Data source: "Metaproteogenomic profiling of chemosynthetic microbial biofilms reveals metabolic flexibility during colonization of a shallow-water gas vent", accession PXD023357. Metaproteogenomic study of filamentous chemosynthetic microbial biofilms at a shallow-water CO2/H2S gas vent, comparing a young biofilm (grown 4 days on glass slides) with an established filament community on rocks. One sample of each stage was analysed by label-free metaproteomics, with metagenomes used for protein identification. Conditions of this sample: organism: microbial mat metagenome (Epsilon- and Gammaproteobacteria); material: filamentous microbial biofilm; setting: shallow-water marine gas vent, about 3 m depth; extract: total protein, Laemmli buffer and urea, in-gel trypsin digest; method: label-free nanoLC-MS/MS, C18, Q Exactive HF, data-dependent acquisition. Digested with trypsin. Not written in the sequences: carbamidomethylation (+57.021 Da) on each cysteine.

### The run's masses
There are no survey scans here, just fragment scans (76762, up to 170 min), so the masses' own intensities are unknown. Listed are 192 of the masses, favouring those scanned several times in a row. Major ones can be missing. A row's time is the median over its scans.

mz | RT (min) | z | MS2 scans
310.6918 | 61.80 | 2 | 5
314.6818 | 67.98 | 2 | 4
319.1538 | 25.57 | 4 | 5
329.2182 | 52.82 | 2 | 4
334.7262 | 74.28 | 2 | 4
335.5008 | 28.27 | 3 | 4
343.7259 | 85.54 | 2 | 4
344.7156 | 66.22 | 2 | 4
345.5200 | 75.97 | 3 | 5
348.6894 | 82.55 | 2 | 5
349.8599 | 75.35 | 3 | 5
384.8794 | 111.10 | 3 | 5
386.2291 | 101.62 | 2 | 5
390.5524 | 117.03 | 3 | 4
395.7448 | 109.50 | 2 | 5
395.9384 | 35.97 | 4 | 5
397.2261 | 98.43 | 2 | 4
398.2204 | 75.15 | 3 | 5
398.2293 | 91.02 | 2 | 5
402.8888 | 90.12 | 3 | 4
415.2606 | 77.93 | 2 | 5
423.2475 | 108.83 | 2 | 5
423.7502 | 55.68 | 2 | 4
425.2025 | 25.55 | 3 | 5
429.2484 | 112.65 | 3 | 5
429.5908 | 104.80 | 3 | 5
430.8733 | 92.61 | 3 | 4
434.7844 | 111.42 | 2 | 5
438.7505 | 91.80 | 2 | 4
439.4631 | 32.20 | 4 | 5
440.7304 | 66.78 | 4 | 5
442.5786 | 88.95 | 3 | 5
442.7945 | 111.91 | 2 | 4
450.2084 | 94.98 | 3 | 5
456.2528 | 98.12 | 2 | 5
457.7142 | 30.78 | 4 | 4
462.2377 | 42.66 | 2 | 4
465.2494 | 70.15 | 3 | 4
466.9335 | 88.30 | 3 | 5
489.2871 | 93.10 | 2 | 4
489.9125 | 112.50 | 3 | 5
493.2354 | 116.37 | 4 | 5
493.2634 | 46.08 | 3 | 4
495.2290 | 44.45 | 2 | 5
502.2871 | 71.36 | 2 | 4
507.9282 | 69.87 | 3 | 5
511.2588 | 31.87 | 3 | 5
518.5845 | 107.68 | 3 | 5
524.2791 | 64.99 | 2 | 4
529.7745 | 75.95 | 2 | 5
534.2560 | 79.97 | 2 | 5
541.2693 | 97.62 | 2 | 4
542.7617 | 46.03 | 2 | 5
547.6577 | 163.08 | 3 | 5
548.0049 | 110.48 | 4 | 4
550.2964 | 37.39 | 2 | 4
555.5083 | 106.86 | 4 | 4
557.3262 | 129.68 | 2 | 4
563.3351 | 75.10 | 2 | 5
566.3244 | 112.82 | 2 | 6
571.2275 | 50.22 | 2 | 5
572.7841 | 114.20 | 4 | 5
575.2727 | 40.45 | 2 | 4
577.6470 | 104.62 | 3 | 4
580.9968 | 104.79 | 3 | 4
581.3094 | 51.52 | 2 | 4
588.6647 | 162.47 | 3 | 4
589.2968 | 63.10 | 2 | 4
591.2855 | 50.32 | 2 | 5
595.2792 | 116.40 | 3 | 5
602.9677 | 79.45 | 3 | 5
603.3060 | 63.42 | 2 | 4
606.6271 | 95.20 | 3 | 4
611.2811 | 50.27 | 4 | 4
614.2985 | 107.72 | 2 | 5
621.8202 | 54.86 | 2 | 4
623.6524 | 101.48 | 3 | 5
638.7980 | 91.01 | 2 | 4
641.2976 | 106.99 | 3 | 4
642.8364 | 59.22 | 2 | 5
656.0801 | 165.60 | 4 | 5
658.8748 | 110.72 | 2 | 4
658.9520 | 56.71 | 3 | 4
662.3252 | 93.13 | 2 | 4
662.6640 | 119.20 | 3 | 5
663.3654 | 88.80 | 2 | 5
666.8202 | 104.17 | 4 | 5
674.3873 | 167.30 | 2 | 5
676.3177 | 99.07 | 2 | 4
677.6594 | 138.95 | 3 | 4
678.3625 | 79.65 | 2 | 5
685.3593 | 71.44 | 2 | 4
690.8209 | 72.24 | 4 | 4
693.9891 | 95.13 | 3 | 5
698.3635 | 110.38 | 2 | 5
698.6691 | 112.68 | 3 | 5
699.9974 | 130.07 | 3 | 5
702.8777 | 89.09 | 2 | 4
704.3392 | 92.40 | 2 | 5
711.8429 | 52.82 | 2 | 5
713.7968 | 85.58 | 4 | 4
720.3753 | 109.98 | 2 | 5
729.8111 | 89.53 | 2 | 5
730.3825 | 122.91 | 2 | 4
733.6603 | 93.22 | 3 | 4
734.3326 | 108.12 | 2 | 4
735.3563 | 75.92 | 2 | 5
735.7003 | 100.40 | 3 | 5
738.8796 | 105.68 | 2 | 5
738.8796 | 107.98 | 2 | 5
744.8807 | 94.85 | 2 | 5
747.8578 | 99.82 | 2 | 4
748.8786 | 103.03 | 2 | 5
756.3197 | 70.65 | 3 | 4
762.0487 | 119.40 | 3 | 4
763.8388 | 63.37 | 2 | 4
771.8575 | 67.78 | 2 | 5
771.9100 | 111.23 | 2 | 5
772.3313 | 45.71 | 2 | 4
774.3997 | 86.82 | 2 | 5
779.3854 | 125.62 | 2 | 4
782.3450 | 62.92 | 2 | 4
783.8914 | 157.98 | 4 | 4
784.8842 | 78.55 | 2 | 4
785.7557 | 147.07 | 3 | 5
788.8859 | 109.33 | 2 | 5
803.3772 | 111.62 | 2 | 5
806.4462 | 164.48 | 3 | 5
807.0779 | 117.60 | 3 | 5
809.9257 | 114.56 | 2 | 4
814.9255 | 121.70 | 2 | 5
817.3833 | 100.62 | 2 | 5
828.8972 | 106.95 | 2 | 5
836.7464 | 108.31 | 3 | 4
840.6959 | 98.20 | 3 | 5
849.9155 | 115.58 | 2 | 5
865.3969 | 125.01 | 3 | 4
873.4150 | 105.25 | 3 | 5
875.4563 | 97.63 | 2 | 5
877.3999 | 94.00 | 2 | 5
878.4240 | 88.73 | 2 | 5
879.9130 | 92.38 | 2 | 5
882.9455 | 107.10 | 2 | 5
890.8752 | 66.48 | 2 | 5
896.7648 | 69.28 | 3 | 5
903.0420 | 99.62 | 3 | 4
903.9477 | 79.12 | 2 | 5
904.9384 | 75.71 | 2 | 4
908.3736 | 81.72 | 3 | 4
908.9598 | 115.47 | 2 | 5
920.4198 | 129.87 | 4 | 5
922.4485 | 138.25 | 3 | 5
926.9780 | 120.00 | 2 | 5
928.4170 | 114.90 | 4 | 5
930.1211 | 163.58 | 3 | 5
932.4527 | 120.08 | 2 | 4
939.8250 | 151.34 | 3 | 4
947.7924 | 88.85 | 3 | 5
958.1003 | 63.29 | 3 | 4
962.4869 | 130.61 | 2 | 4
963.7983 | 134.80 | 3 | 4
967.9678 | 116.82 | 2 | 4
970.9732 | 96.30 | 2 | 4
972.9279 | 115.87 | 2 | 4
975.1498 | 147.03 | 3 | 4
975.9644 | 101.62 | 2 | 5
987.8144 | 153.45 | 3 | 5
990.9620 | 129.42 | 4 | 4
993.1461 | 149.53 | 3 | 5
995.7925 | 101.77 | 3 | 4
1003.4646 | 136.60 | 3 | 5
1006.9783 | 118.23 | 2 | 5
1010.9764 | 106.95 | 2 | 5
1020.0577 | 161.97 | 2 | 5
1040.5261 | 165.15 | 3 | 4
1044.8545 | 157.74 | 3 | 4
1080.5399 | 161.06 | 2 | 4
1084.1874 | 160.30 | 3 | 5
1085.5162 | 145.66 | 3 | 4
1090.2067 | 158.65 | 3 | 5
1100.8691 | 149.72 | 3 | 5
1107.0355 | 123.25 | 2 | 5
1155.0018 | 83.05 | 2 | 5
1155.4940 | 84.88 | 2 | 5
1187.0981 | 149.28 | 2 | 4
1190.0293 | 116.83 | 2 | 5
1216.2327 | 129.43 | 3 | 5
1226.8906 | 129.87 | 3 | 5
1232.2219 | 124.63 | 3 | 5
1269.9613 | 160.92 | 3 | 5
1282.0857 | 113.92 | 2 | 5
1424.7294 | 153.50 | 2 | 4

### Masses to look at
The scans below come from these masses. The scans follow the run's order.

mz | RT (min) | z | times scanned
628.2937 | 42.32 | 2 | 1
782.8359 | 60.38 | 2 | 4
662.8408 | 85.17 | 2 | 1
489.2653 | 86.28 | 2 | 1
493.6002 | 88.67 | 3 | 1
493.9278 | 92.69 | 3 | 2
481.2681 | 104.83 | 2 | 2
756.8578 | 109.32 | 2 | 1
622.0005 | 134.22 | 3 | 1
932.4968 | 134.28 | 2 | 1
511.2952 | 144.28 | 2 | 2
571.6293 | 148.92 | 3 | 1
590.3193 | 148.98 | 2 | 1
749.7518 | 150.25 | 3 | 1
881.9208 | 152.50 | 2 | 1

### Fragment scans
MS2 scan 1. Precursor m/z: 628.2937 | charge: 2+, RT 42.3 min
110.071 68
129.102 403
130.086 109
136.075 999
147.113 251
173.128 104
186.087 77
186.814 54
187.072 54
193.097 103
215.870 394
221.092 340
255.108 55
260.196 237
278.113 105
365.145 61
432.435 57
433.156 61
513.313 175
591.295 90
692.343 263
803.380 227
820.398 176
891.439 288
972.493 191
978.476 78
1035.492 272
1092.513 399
First choice: YGGSAQTSEDLK (0.99)
Matched peaks: 129.102 is y1-H2O | 130.086 is y1-NH3 | 136.075 is imm. Y | 147.113 is y1 | 193.097 is a2 | 221.092 is b2 | 260.196 is y2 | 278.113 is b3 | 365.145 is b4 | 433.156 is internal TSED | 591.295 is y5 | 692.343 is y6 | 803.380 is y7-NH3 | 820.398 is y7 | 891.439 is y8 | 978.476 is y9 | 1035.492 is y10 | 1092.513 is y11

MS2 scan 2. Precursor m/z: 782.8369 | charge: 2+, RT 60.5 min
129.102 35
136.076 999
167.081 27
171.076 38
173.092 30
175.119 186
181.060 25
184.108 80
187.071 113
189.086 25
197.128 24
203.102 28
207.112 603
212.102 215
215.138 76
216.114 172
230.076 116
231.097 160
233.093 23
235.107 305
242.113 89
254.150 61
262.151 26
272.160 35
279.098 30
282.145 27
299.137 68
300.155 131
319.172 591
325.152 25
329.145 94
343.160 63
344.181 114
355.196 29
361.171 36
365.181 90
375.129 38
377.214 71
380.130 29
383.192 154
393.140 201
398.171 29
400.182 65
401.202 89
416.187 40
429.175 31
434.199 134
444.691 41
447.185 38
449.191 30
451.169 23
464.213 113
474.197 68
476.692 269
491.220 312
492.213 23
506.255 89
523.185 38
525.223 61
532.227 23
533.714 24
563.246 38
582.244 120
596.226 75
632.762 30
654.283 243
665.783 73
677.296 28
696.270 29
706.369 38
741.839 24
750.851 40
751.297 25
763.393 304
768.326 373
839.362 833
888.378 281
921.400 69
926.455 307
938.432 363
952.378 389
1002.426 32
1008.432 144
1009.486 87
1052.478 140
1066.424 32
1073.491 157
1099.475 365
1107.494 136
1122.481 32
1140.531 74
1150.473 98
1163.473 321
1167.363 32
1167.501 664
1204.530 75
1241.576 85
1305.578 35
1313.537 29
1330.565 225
First choice: EGLTPNPCVM[+15.9949]CNR picked at isotope +1 (0.90)
Matched peaks: 175.119 is y1 | 187.071 is b2 | 272.160 is a3 | 282.145 is b3-H2O | 300.155 is b3 | 383.192 is b4-H2O | 401.202 is b4 | 444.691 is y7-CH4SO 2+ | 449.191 is y3 | 476.692 is y7 2+ | 532.227 is y4-CH4SO | 533.714 is y8 2+ | 582.244 is y9 2+ | 596.226 is y4 | 632.762 is y10 2+ | 888.378 is y7-CH4SO | 952.378 is y7 | 1002.426 is y8-CH4SO | 1066.424 is y8 | 1099.475 is y9-CH4SO | 1163.473 is y9

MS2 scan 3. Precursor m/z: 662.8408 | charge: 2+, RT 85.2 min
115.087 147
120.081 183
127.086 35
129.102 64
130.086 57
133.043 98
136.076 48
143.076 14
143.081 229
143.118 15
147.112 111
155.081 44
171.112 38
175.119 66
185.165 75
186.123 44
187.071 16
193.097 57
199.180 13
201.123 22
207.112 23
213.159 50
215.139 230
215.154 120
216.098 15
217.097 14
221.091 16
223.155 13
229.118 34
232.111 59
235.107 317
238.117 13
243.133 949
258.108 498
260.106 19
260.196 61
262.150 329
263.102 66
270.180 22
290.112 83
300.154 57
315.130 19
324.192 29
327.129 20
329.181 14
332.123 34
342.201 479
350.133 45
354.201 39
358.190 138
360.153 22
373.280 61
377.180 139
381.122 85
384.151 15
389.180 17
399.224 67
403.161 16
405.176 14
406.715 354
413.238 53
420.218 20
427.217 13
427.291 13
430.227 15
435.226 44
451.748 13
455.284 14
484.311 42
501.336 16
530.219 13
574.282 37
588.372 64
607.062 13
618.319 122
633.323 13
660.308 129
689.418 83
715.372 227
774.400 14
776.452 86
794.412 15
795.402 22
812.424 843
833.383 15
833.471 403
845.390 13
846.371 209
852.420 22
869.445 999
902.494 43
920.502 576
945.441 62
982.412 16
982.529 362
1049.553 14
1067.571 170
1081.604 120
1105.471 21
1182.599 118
First choice: AADFSGSTSQLIK (0.99)
Matched peaks: 115.087 is a2 | 120.081 is imm. F | 129.102 is y1-H2O | 130.086 is y1-NH3 | 143.081 is b2 | 147.112 is y1 | 258.108 is b3 | 260.196 is y2 | 329.181 is internal SQL | 332.123 is internal DFS-H2O | 350.133 is internal DFS | 373.280 is y3 | 377.180 is a4 | 405.176 is b4 | 430.227 is internal TSQL | 451.748 is y9-H2O 2+ | 484.311 is y4-NH3 | 501.336 is y4 | 588.372 is y5 | 618.319 is y12-H2O 2+ | 689.418 is y6 | 776.452 is y7 | 833.471 is y8 | 902.494 is y9-H2O | 920.502 is y9 | 1049.553 is y10-H2O | 1067.571 is y10 | 1182.599 is y11
Probably mixed in: IEVLGPPPTSGTR, 2+, precursor 662.37. Ions: 175.119 is y1 | 243.133 is b2 | 342.201 is b3 | 420.218 is y4 | 455.284 is b4 | 715.372 is y7 | 812.424 is y8 | 869.445 is y9 | 982.529 is y10 | 1081.604 is y11

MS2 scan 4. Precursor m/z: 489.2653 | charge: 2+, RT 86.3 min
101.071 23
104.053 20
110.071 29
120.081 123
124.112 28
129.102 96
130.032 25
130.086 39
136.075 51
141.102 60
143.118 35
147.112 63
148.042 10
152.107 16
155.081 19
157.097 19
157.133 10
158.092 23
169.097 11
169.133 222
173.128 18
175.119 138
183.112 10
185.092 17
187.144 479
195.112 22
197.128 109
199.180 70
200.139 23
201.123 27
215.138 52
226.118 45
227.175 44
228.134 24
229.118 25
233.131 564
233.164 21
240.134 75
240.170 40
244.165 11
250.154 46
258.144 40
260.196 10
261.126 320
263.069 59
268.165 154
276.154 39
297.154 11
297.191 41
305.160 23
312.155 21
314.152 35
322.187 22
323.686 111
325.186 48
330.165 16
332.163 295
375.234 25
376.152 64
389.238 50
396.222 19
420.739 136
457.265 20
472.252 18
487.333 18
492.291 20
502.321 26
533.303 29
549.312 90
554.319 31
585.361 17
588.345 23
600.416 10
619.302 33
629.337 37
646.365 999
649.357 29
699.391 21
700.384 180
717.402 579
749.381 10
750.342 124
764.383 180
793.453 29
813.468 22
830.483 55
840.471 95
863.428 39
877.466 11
First choice: M[+15.9949]IAPGAVFR (0.99)
Matched peaks: 104.053 is imm. M | 120.081 is imm. F | 141.102 is internal AP-CO | 155.081 is internal PG | 158.092 is y1-NH3 | 169.097 is internal AP | 175.119 is y1 | 197.128 is b2-CH4SO | 226.118 is internal APG | 228.134 is internal GAV | 233.131 is a2 | 261.126 is b2 | 268.165 is b3-CH4SO | 297.154 is internal APGA | 305.160 is y2-NH3 | 314.152 is b3-H2O | 322.187 is y2 | 323.686 is y6 2+ | 325.186 is internal PGAV | 332.163 is b3 | 457.265 is precursor-CH4SO 2+ | 472.252 is internal PGAVF | 492.291 is y4 | 549.312 is y5 | 629.337 is y6-NH3 | 646.365 is y6 | 717.402 is y7 | 830.483 is y8

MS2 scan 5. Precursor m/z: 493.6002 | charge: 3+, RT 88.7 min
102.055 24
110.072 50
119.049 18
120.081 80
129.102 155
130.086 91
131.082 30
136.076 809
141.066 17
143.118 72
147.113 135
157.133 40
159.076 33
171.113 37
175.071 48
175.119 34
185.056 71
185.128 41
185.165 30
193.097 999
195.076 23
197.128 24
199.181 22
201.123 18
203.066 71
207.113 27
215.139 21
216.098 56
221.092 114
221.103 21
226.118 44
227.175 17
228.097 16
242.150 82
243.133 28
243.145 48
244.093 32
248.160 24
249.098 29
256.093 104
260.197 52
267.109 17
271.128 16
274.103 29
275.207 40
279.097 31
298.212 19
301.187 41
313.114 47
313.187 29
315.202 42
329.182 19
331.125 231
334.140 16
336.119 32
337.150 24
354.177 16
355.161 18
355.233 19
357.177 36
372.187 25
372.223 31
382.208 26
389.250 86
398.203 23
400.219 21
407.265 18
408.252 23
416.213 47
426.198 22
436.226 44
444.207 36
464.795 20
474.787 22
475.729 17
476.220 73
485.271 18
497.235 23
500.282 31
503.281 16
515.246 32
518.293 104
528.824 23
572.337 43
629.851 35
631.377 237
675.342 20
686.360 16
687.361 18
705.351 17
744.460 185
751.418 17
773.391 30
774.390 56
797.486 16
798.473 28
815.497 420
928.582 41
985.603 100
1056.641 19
First choice: GYDSAGIAIIENKK (0.99)
Matched peaks: 102.055 is imm. E | 129.102 is y1-H2O | 130.086 is y1-NH3 | 131.082 is internal SA-CO | 136.076 is imm. Y | 141.066 is internal SA-H2O | 143.118 is internal GI-CO | 147.113 is y1 | 157.133 is internal IA-CO | 159.076 is internal SA | 171.113 is internal GI | 175.071 is internal DS-CO | 185.056 is internal DS-H2O | 185.128 is internal IA | 193.097 is a2 | 199.181 is internal II-CO | 203.066 is internal DS | 215.139 is internal IE-CO | 216.098 is internal SAG | 221.092 is b2 | 227.175 is internal II | 242.150 is internal AGI | 243.133 is internal IE | 243.145 is internal NK | 244.093 is internal EN | 256.093 is internal DSA-H2O | 274.103 is internal DSA | 275.207 is y2 | 279.097 is internal YD | 298.212 is internal IAI | 313.187 is internal AGIA | 329.182 is internal SAGI | 331.125 is internal DSAG | 336.119 is b3 | 354.177 is internal ENK-H2O | 355.233 is internal GIAI | 357.177 is internal IEN | 372.187 is internal ENK | 372.223 is y3-NH3 | 389.250 is y3 | 408.252 is y7 2+ | 464.795 is y8 2+ | 485.271 is internal IENK | 500.282 is y4-H2O | 518.293 is y4 | 528.824 is y10 2+ | 572.337 is y11 2+ | 629.851 is y12 2+ | 631.377 is y5 | 744.460 is y6 | 797.486 is y7-H2O | 798.473 is y7-NH3 | 815.497 is y7 | 928.582 is y8 | 985.603 is y9 | 1056.641 is y10

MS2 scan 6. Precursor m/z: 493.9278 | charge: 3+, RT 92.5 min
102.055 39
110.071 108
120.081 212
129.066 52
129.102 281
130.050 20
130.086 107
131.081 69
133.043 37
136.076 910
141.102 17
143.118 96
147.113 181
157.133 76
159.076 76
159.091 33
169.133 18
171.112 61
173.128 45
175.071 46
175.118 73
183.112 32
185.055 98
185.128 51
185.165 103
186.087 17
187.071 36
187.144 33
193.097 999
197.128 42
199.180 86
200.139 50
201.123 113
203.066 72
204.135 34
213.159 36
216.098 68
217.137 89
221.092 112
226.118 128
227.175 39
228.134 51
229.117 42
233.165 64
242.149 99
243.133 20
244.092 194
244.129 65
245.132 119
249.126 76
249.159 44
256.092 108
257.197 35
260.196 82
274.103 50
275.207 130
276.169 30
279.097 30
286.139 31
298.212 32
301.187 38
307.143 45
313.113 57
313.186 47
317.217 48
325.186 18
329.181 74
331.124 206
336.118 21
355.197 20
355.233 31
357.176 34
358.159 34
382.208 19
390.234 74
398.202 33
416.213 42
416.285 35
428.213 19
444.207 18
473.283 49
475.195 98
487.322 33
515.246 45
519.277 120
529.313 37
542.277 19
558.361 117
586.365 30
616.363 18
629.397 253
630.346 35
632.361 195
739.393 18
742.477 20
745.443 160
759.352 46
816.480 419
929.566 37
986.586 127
Against scan 5, the neutral mass is about 0.98 Da heavier. Shared peaks include that scan's b2, b3, y1 and y2. Shifted by that mass: scan 5's y3 to 390.234, y4 to 519.277, y5 to 632.361, y6 to 745.443, y7 to 816.480.
First choice: GYDSAGIAIIEN[+0.9840]KK (0.99)
Matched peaks: 102.055 is imm. E | 129.066 is internal AG | 129.102 is y1-H2O | 130.086 is y1-NH3 | 131.081 is internal SA-CO | 136.076 is imm. Y | 143.118 is internal GI-CO | 147.113 is y1 | 157.133 is internal IA-CO | 159.076 is internal SA | 171.112 is internal GI | 175.071 is internal DS-CO | 185.055 is internal DS-H2O | 185.128 is internal IA | 193.097 is a2 | 199.180 is internal II-CO | 203.066 is internal DS | 216.098 is internal SAG | 221.092 is b2 | 227.175 is internal II | 242.149 is internal AGI | 243.133 is internal IE | 244.129 is internal N[+0.9840]K | 256.092 is internal DSA-H2O | 257.197 is y2-H2O | 274.103 is internal DSA | 275.207 is y2 | 279.097 is internal YD | 298.212 is internal IAI | 313.186 is internal AGIA | 329.181 is internal SAGI | 331.124 is internal DSAG | 336.118 is b3 | 355.233 is internal GIAI | 358.159 is internal IEN[+0.9840] | 390.234 is y3 | 519.277 is y4 | 529.313 is y10 2+ | 630.346 is y12 2+ | 632.361 is y5 | 745.443 is y6 | 816.480 is y7 | 929.566 is y8 | 986.586 is y9

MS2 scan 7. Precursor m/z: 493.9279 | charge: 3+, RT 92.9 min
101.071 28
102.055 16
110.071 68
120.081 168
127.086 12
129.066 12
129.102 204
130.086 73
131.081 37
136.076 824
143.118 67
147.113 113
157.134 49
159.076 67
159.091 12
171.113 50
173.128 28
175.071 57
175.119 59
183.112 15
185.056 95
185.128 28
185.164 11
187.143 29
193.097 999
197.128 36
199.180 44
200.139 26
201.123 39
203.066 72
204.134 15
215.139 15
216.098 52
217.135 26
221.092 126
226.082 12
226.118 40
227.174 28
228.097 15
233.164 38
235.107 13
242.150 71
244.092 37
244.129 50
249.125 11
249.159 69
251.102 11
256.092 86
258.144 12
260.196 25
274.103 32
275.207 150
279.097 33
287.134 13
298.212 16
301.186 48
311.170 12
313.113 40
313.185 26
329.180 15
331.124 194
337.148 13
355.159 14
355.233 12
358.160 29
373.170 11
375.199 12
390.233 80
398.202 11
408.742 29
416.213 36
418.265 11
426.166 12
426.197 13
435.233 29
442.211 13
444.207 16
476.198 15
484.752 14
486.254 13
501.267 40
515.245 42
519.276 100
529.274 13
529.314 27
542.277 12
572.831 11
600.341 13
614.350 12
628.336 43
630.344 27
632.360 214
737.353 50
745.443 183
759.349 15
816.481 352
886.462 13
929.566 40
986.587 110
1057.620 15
Same precursor as scan 6 and at about the same time. Recurring here: scan 6's y4, y5, y6, y7, y8, y9, y10 2+ and y12 2+.
First choice: GYDSAGIAIIEN[+0.9840]KK (0.99)
Matched peaks: 101.071 is internal AG-CO | 102.055 is imm. E | 129.066 is internal AG | 129.102 is y1-H2O | 130.086 is y1-NH3 | 131.081 is internal SA-CO | 136.076 is imm. Y | 143.118 is internal GI-CO | 147.113 is y1 | 157.134 is internal IA-CO | 159.076 is internal SA | 171.113 is internal GI | 175.071 is internal DS-CO | 185.056 is internal DS-H2O | 185.128 is internal IA | 193.097 is a2 | 199.180 is internal II-CO | 203.066 is internal DS | 216.098 is internal SAG | 221.092 is b2 | 227.174 is internal II | 242.150 is internal AGI | 244.129 is internal N[+0.9840]K | 251.102 is internal YD-CO | 256.092 is internal DSA-H2O | 274.103 is internal DSA | 275.207 is y2 | 279.097 is internal YD | 298.212 is internal IAI | 313.185 is internal AGIA | 329.180 is internal SAGI | 331.124 is internal DSAG | 355.159 is internal EN[+0.9840]K-H2O | 355.233 is internal GIAI | 358.160 is internal IEN[+0.9840] | 373.170 is internal EN[+0.9840]K | 390.233 is y3 | 408.742 is y7 2+ | 486.254 is internal IEN[+0.9840]K | 501.267 is y4-H2O | 519.276 is y4 | 529.314 is y10 2+ | 572.831 is y11 2+ | 614.350 is y5-H2O | 630.344 is y12 2+ | 632.360 is y5 | 745.443 is y6 | 816.481 is y7 | 929.566 is y8 | 986.587 is y9 | 1057.620 is y10

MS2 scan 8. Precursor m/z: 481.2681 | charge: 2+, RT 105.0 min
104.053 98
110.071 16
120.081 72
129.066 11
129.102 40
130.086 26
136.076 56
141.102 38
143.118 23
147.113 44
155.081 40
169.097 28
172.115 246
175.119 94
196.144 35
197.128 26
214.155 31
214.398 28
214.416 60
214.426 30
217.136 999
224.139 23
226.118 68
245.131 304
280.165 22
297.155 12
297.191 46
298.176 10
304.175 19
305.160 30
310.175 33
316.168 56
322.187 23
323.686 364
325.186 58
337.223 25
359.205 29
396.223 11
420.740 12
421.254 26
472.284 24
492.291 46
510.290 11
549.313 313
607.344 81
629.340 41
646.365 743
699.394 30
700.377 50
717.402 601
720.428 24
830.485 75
Relative to scan 4, this peptide measures about 15.99 Da lighter. Shared peaks include scan 4's y1, y2, y4, y5, y6, y6 2+, y7 and y8. Shifted by that mass: that scan's b2 to 245.131, b3 to 316.168.
First choice: MIAPGAVFR (0.99)
Matched peaks: 104.053 is imm. M | 120.081 is imm. F | 129.066 is internal GA | 141.102 is internal AP-CO | 155.081 is internal PG | 169.097 is internal AP | 175.119 is y1 | 217.136 is a2 | 226.118 is internal APG | 245.131 is b2 | 297.155 is internal APGA | 304.175 is y2-H2O | 305.160 is y2-NH3 | 316.168 is b3 | 322.187 is y2 | 323.686 is y6 2+ | 325.186 is internal PGAV | 359.205 is y7 2+ | 421.254 is y3 | 492.291 is y4 | 549.313 is y5 | 629.340 is y6-NH3 | 646.365 is y6 | 700.377 is y7-NH3 | 717.402 is y7 | 830.485 is y8

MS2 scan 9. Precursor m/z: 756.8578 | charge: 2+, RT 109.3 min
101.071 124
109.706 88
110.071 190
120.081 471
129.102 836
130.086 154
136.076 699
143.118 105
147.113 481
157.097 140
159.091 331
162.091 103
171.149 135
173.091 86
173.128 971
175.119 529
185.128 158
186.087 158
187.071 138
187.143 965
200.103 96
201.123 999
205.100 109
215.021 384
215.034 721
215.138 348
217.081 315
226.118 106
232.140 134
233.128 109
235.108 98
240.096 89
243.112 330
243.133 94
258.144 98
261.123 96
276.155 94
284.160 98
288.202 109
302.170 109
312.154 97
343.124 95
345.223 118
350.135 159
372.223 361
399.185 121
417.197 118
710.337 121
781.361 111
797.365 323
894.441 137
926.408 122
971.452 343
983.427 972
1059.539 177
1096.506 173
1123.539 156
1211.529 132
First choice: SLTDLGESFDATEK (0.99)
Matched peaks: 120.081 is imm. F | 129.102 is y1-H2O | 130.086 is y1-NH3 | 147.113 is y1 | 173.128 is a2 | 201.123 is b2 | 258.144 is y2-H2O | 276.155 is y2 | 284.160 is b3-H2O | 302.170 is b3 | 350.135 is internal SFD | 399.185 is y7 2+ | 417.197 is b4 | 710.337 is y6 | 797.365 is y7 | 926.408 is y8 | 983.427 is y9 | 1096.506 is y10 | 1211.529 is y11

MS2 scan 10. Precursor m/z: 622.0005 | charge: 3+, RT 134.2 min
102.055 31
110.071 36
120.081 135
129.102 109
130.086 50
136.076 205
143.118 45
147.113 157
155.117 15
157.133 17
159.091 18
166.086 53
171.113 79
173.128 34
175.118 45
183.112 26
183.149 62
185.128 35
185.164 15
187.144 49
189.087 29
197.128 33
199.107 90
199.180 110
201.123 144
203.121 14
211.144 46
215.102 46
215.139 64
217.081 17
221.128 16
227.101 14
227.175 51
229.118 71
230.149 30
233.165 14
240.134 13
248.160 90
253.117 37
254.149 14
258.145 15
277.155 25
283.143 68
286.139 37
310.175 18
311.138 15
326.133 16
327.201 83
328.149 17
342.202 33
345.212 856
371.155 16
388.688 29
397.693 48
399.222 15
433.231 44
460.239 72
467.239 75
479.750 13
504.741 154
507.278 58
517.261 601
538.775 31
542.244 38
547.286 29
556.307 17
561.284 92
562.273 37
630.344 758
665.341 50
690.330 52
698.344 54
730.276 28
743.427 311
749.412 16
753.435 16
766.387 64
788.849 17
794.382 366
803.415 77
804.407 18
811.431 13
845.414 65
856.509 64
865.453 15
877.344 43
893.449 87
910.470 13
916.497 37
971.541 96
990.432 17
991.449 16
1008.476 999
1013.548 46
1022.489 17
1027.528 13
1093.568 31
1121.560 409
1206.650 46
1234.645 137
First choice: YFRPTEVDLLLGDPTK (0.99)
Matched peaks: 102.055 is imm. E | 120.081 is imm. F | 129.102 is y1-H2O | 130.086 is y1-NH3 | 136.076 is imm. Y | 143.118 is internal LG-CO | 147.113 is y1 | 171.113 is internal LG | 199.107 is internal PT | 199.180 is internal LL-CO | 201.123 is internal EV-CO | 215.102 is internal VD | 227.175 is internal LL | 229.118 is internal EV | 230.149 is y2-H2O | 248.160 is y2 | 283.143 is a2 | 286.139 is internal LGD | 311.138 is b2 | 327.201 is y3-H2O | 328.149 is internal PTE | 342.202 is internal DLL | 345.212 is y3 | 371.155 is internal GDPT | 388.688 is b6-H2O 2+ | 397.693 is b6 2+ | 399.222 is internal LLGD | 460.239 is y4 | 467.239 is b3 | 504.741 is b8 2+ | 517.261 is y5 | 542.244 is internal PTEVD | 561.284 is b9 2+ | 630.344 is y6 | 665.341 is b5 | 743.427 is y7 | 766.387 is a6 | 794.382 is b6 | 856.509 is y8 | 865.453 is a7 | 893.449 is b7 | 971.541 is y9 | 991.449 is b8-NH3 | 1008.476 is b8 | 1093.568 is a9 | 1121.560 is b9 | 1206.650 is a10 | 1234.645 is b10

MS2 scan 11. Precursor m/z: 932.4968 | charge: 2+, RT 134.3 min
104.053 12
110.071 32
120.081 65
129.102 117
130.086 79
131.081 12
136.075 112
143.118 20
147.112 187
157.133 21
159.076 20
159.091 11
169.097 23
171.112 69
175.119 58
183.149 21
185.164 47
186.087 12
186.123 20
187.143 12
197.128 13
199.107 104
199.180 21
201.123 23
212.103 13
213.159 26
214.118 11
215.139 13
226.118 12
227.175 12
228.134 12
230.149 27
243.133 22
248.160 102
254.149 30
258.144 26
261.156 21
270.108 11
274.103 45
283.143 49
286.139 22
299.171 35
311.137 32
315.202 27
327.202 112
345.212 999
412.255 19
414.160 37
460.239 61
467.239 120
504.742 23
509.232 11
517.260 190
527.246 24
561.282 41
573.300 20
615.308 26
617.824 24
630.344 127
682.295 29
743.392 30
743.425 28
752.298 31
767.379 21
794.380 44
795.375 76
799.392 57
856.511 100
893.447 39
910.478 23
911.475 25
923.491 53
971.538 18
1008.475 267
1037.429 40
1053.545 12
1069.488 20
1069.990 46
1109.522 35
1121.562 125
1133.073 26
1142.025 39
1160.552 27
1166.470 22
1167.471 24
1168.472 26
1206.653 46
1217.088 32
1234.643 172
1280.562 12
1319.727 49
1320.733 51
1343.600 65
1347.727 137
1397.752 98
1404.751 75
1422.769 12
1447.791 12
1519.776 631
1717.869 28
The same neutral mass as scan 10, at another charge and at about the same time. The peaks in common include scan 10's y2, y3, y4, y5, y6, y7, y8 and y9.
First choice: YFRPTEVDLLLGDPTK (0.99)
Matched peaks: 120.081 is imm. F | 129.102 is y1-H2O | 130.086 is y1-NH3 | 136.075 is imm. Y | 143.118 is internal LG-CO | 147.112 is y1 | 171.112 is internal LG | 199.107 is internal PT | 199.180 is internal LL-CO | 227.175 is internal LL | 230.149 is y2-H2O | 248.160 is y2 | 270.108 is internal GDP | 283.143 is a2 | 286.139 is internal LGD | 311.137 is b2 | 327.202 is y3-H2O | 345.212 is y3 | 460.239 is y4 | 467.239 is b3 | 504.742 is b8 2+ | 517.260 is y5 | 561.282 is b9 2+ | 617.824 is b10 2+ | 630.344 is y6 | 743.425 is y7 | 794.380 is b6 | 856.511 is y8 | 893.447 is b7 | 923.491 is precursor-H2O 2+ | 971.538 is y9 | 1008.475 is b8 | 1121.562 is b9 | 1206.653 is a10 | 1234.643 is b10 | 1319.727 is a11 | 1320.733 is a11 M+1 | 1347.727 is b11 | 1397.752 is y13 | 1404.751 is b12 | 1519.776 is b13 | 1717.869 is b15

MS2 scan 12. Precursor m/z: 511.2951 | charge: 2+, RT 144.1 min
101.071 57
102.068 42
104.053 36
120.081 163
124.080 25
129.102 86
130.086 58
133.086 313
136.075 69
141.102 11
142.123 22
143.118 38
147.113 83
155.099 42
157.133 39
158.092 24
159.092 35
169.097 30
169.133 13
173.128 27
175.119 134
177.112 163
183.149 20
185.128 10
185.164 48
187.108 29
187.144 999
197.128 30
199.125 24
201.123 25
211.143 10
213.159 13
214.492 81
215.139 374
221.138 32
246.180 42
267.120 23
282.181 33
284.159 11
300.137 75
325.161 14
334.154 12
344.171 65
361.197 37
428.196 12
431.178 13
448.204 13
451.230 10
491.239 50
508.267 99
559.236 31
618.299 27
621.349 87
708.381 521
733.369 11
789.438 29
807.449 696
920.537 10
First choice: TLVSLFWR (0.99)
Matched peaks: 120.081 is imm. F | 158.092 is y1-NH3 | 159.092 is imm. W | 169.097 is internal VS-H2O | 173.128 is internal SL-CO | 175.119 is y1 | 185.164 is internal LV-CO | 187.108 is internal VS | 187.144 is a2 | 197.128 is b2-H2O | 201.123 is internal SL | 213.159 is internal LV | 215.139 is b2 | 334.154 is internal FW | 344.171 is y2-NH3 | 361.197 is y2 | 491.239 is y3-NH3 | 508.267 is y3 | 621.349 is y4 | 708.381 is y5 | 789.438 is y6-H2O | 807.449 is y6 | 920.537 is y7

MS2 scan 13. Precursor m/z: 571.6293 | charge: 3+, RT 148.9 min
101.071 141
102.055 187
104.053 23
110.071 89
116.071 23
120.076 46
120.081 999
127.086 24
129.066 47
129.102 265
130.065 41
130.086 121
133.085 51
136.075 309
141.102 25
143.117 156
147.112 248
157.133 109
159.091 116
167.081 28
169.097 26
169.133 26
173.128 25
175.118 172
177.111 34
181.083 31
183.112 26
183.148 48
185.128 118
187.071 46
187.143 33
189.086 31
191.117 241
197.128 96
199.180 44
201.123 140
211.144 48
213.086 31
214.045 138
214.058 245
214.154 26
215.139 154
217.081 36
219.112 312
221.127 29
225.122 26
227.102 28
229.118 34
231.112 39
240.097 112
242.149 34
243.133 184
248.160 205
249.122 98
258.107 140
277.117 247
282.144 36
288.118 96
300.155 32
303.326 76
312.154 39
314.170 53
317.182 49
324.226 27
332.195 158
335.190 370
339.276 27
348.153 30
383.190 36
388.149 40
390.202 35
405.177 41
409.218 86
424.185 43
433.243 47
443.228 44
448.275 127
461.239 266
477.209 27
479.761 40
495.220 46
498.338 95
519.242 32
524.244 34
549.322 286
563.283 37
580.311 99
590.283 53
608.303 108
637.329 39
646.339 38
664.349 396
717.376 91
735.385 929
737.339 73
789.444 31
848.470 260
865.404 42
First choice: FALEFEQIADTLSTK (0.99)
Matched peaks: 101.071 is imm. Q | 102.055 is imm. E | 116.071 is y2-NH3 2+ | 120.081 is imm. F | 129.102 is y1-H2O | 130.086 is y1-NH3 | 147.112 is y1 | 157.133 is internal AL-CO | 173.128 is internal LS-CO | 183.112 is internal LS-H2O | 185.128 is internal AL | 187.071 is internal AD | 187.143 is internal TL-CO | 189.086 is internal ST | 191.117 is a2 | 197.128 is internal TL-H2O | 201.123 is internal LS | 214.154 is internal QI-CO | 215.139 is internal TL | 217.081 is internal DT | 219.112 is b2 | 225.122 is internal LE-H2O | 240.097 is internal EQ-H2O | 242.149 is internal QI | 243.133 is internal LE | 248.160 is y2 | 249.122 is internal EF-CO | 258.107 is internal EQ | 277.117 is internal EF | 288.118 is internal ADT | 300.155 is internal IAD | 314.170 is internal ALE | 317.182 is y3-H2O | 332.195 is b3 | 335.190 is y3 | 390.202 is internal LEF | 405.177 is internal FEQ | 433.243 is a4 | 443.228 is b4-H2O | 448.275 is y4 | 461.239 is b4 | 479.761 is y9-H2O 2+ | 519.242 is internal LEFE | 549.322 is y5 | 580.311 is a5 | 608.303 is b5 | 646.339 is y6-H2O | 664.349 is y6 | 717.376 is y7-H2O | 735.385 is y7 | 848.470 is y8 | 865.404 is b7

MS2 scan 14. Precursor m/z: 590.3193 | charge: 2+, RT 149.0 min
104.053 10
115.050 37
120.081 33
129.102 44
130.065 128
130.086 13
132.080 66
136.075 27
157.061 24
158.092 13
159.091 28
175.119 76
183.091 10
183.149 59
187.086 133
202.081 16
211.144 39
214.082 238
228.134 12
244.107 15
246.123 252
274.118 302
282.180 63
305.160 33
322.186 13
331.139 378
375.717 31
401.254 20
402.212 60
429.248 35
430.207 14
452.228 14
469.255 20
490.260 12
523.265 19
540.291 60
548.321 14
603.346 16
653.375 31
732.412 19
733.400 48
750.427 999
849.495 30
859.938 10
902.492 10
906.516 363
First choice: SWGVPIAFFR (0.99)
Matched peaks: 120.081 is imm. F | 158.092 is y1-NH3 | 159.091 is imm. W | 175.119 is y1 | 183.149 is internal PI-CO | 211.144 is internal PI | 244.107 is internal WG | 246.123 is a2 | 274.118 is b2 | 282.180 is internal PIA | 305.160 is y2-NH3 | 322.186 is y2 | 331.139 is b3 | 375.717 is y6 2+ | 402.212 is a4 | 429.248 is internal PIAF | 430.207 is b4 | 452.228 is y3-NH3 | 469.255 is y3 | 523.265 is y4-NH3 | 540.291 is y4 | 653.375 is y5 | 733.400 is y6-NH3 | 750.427 is y6 | 849.495 is y7 | 906.516 is y8

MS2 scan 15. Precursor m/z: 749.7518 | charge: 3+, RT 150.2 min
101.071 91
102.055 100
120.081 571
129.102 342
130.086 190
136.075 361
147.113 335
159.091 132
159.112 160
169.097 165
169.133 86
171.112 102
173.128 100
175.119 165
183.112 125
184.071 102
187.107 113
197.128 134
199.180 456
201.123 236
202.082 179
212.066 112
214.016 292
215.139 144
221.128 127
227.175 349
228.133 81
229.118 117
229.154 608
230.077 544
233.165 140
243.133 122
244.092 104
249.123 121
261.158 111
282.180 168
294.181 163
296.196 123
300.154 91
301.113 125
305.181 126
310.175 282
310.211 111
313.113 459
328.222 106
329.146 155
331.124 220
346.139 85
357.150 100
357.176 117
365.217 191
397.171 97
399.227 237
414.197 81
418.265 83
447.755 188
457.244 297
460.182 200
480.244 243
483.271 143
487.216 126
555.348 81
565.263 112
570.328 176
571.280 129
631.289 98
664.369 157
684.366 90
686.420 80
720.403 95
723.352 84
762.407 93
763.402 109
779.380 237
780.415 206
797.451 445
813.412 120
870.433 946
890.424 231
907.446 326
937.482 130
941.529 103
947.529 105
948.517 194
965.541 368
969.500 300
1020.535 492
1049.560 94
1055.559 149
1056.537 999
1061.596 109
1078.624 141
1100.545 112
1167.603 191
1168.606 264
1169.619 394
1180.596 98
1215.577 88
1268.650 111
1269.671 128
First choice: ILTLNNQPALISVGNELFYK (0.99)
Matched peaks: 101.071 is imm. Q | 102.055 is imm. E | 120.081 is imm. F | 129.102 is y1-H2O | 130.086 is y1-NH3 | 136.075 is imm. Y | 147.113 is y1 | 199.180 is a2 | 227.175 is b2 | 282.180 is internal PAL | 301.113 is internal GNE | 310.175 is y2 | 310.211 is b3-H2O | 328.222 is b3 | 357.150 is internal NNQ | 357.176 is internal NEL | 414.197 is internal GNEL | 457.244 is y3 | 555.348 is b5 | 570.328 is y4 | 797.451 is b7 | 813.412 is y6 | 870.433 is y7 | 947.529 is b9-H2O | 948.517 is b9-NH3 | 965.541 is b9 | 969.500 is y8 | 1056.537 is y9 | 1061.596 is b10-NH3 | 1078.624 is b10 | 1169.619 is y10

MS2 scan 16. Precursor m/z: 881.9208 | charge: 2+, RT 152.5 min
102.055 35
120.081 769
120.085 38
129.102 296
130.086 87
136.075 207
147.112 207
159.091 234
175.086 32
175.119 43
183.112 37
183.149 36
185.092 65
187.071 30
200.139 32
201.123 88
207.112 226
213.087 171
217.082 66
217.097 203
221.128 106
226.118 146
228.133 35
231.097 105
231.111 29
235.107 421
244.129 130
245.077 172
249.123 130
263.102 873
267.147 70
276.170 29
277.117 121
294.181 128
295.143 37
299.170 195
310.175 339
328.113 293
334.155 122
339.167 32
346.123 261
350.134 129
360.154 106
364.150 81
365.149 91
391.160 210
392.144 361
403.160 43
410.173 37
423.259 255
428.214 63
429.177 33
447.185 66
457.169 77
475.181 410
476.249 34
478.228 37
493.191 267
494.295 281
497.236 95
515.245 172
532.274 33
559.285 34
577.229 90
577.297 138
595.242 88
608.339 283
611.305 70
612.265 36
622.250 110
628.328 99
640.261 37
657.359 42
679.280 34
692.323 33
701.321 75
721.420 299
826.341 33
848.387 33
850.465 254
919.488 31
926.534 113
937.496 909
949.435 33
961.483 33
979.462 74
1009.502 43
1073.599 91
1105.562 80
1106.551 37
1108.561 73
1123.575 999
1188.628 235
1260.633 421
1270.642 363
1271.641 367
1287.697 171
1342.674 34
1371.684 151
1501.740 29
First choice: FDETFWSE[+14.0157]VNALYK (0.35)
Matched peaks: 102.055 is imm. E | 120.081 is imm. F | 129.102 is y1-H2O | 130.086 is y1-NH3 | 136.075 is imm. Y | 147.112 is y1 | 159.091 is imm. W | 213.087 is internal ET-H2O | 217.082 is internal DE-CO | 221.128 is internal TF-CO | 231.097 is internal ET | 231.111 is internal TF-H2O | 235.107 is a2 | 245.077 is internal DE | 249.123 is internal TF | 263.102 is b2 | 299.170 is internal NAL | 310.175 is y2 | 328.113 is internal DET-H2O | 334.155 is internal FW | 346.123 is internal DET | 364.150 is a3 | 392.144 is b3 | 423.259 is y3 | 428.214 is internal E[+14.0157]VNA | 475.181 is b4-H2O | 493.191 is b4 | 494.295 is y4 | 608.339 is y5 | 612.265 is a5 | 622.250 is b5-H2O | 640.261 is b5 | 826.341 is b6 | 850.465 is y7 | 919.488 is y8-H2O | 937.496 is y8 | 1105.562 is y9-H2O | 1106.551 is y9-NH3 | 1123.575 is y9 | 1270.642 is y10 | 1271.641 is y10 M+1 | 1371.684 is y11

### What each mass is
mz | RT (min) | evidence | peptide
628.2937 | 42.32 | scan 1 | YGGSAQTSEDLK
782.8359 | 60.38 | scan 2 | EGLTPNPCVM[+15.9949]CNR picked at isotope +1
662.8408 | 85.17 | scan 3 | AADFSGSTSQLIK
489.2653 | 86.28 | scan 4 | M[+15.9949]IAPGAVFR
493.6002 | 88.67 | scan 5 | GYDSAGIAIIENKK
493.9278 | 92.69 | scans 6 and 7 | GYDSAGIAIIEN[+0.9840]KK
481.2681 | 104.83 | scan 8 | MIAPGAVFR
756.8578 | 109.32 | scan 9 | SLTDLGESFDATEK
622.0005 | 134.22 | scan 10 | YFRPTEVDLLLGDPTK
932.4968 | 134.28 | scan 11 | YFRPTEVDLLLGDPTK
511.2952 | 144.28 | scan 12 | TLVSLFWR
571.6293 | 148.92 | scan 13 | FALEFEQIADTLSTK
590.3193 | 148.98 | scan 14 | SWGVPIAFFR
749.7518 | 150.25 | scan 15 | ILTLNNQPALISVGNELFYK
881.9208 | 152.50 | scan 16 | FDETFWSE[+14.0157]VNALYK (only a guess)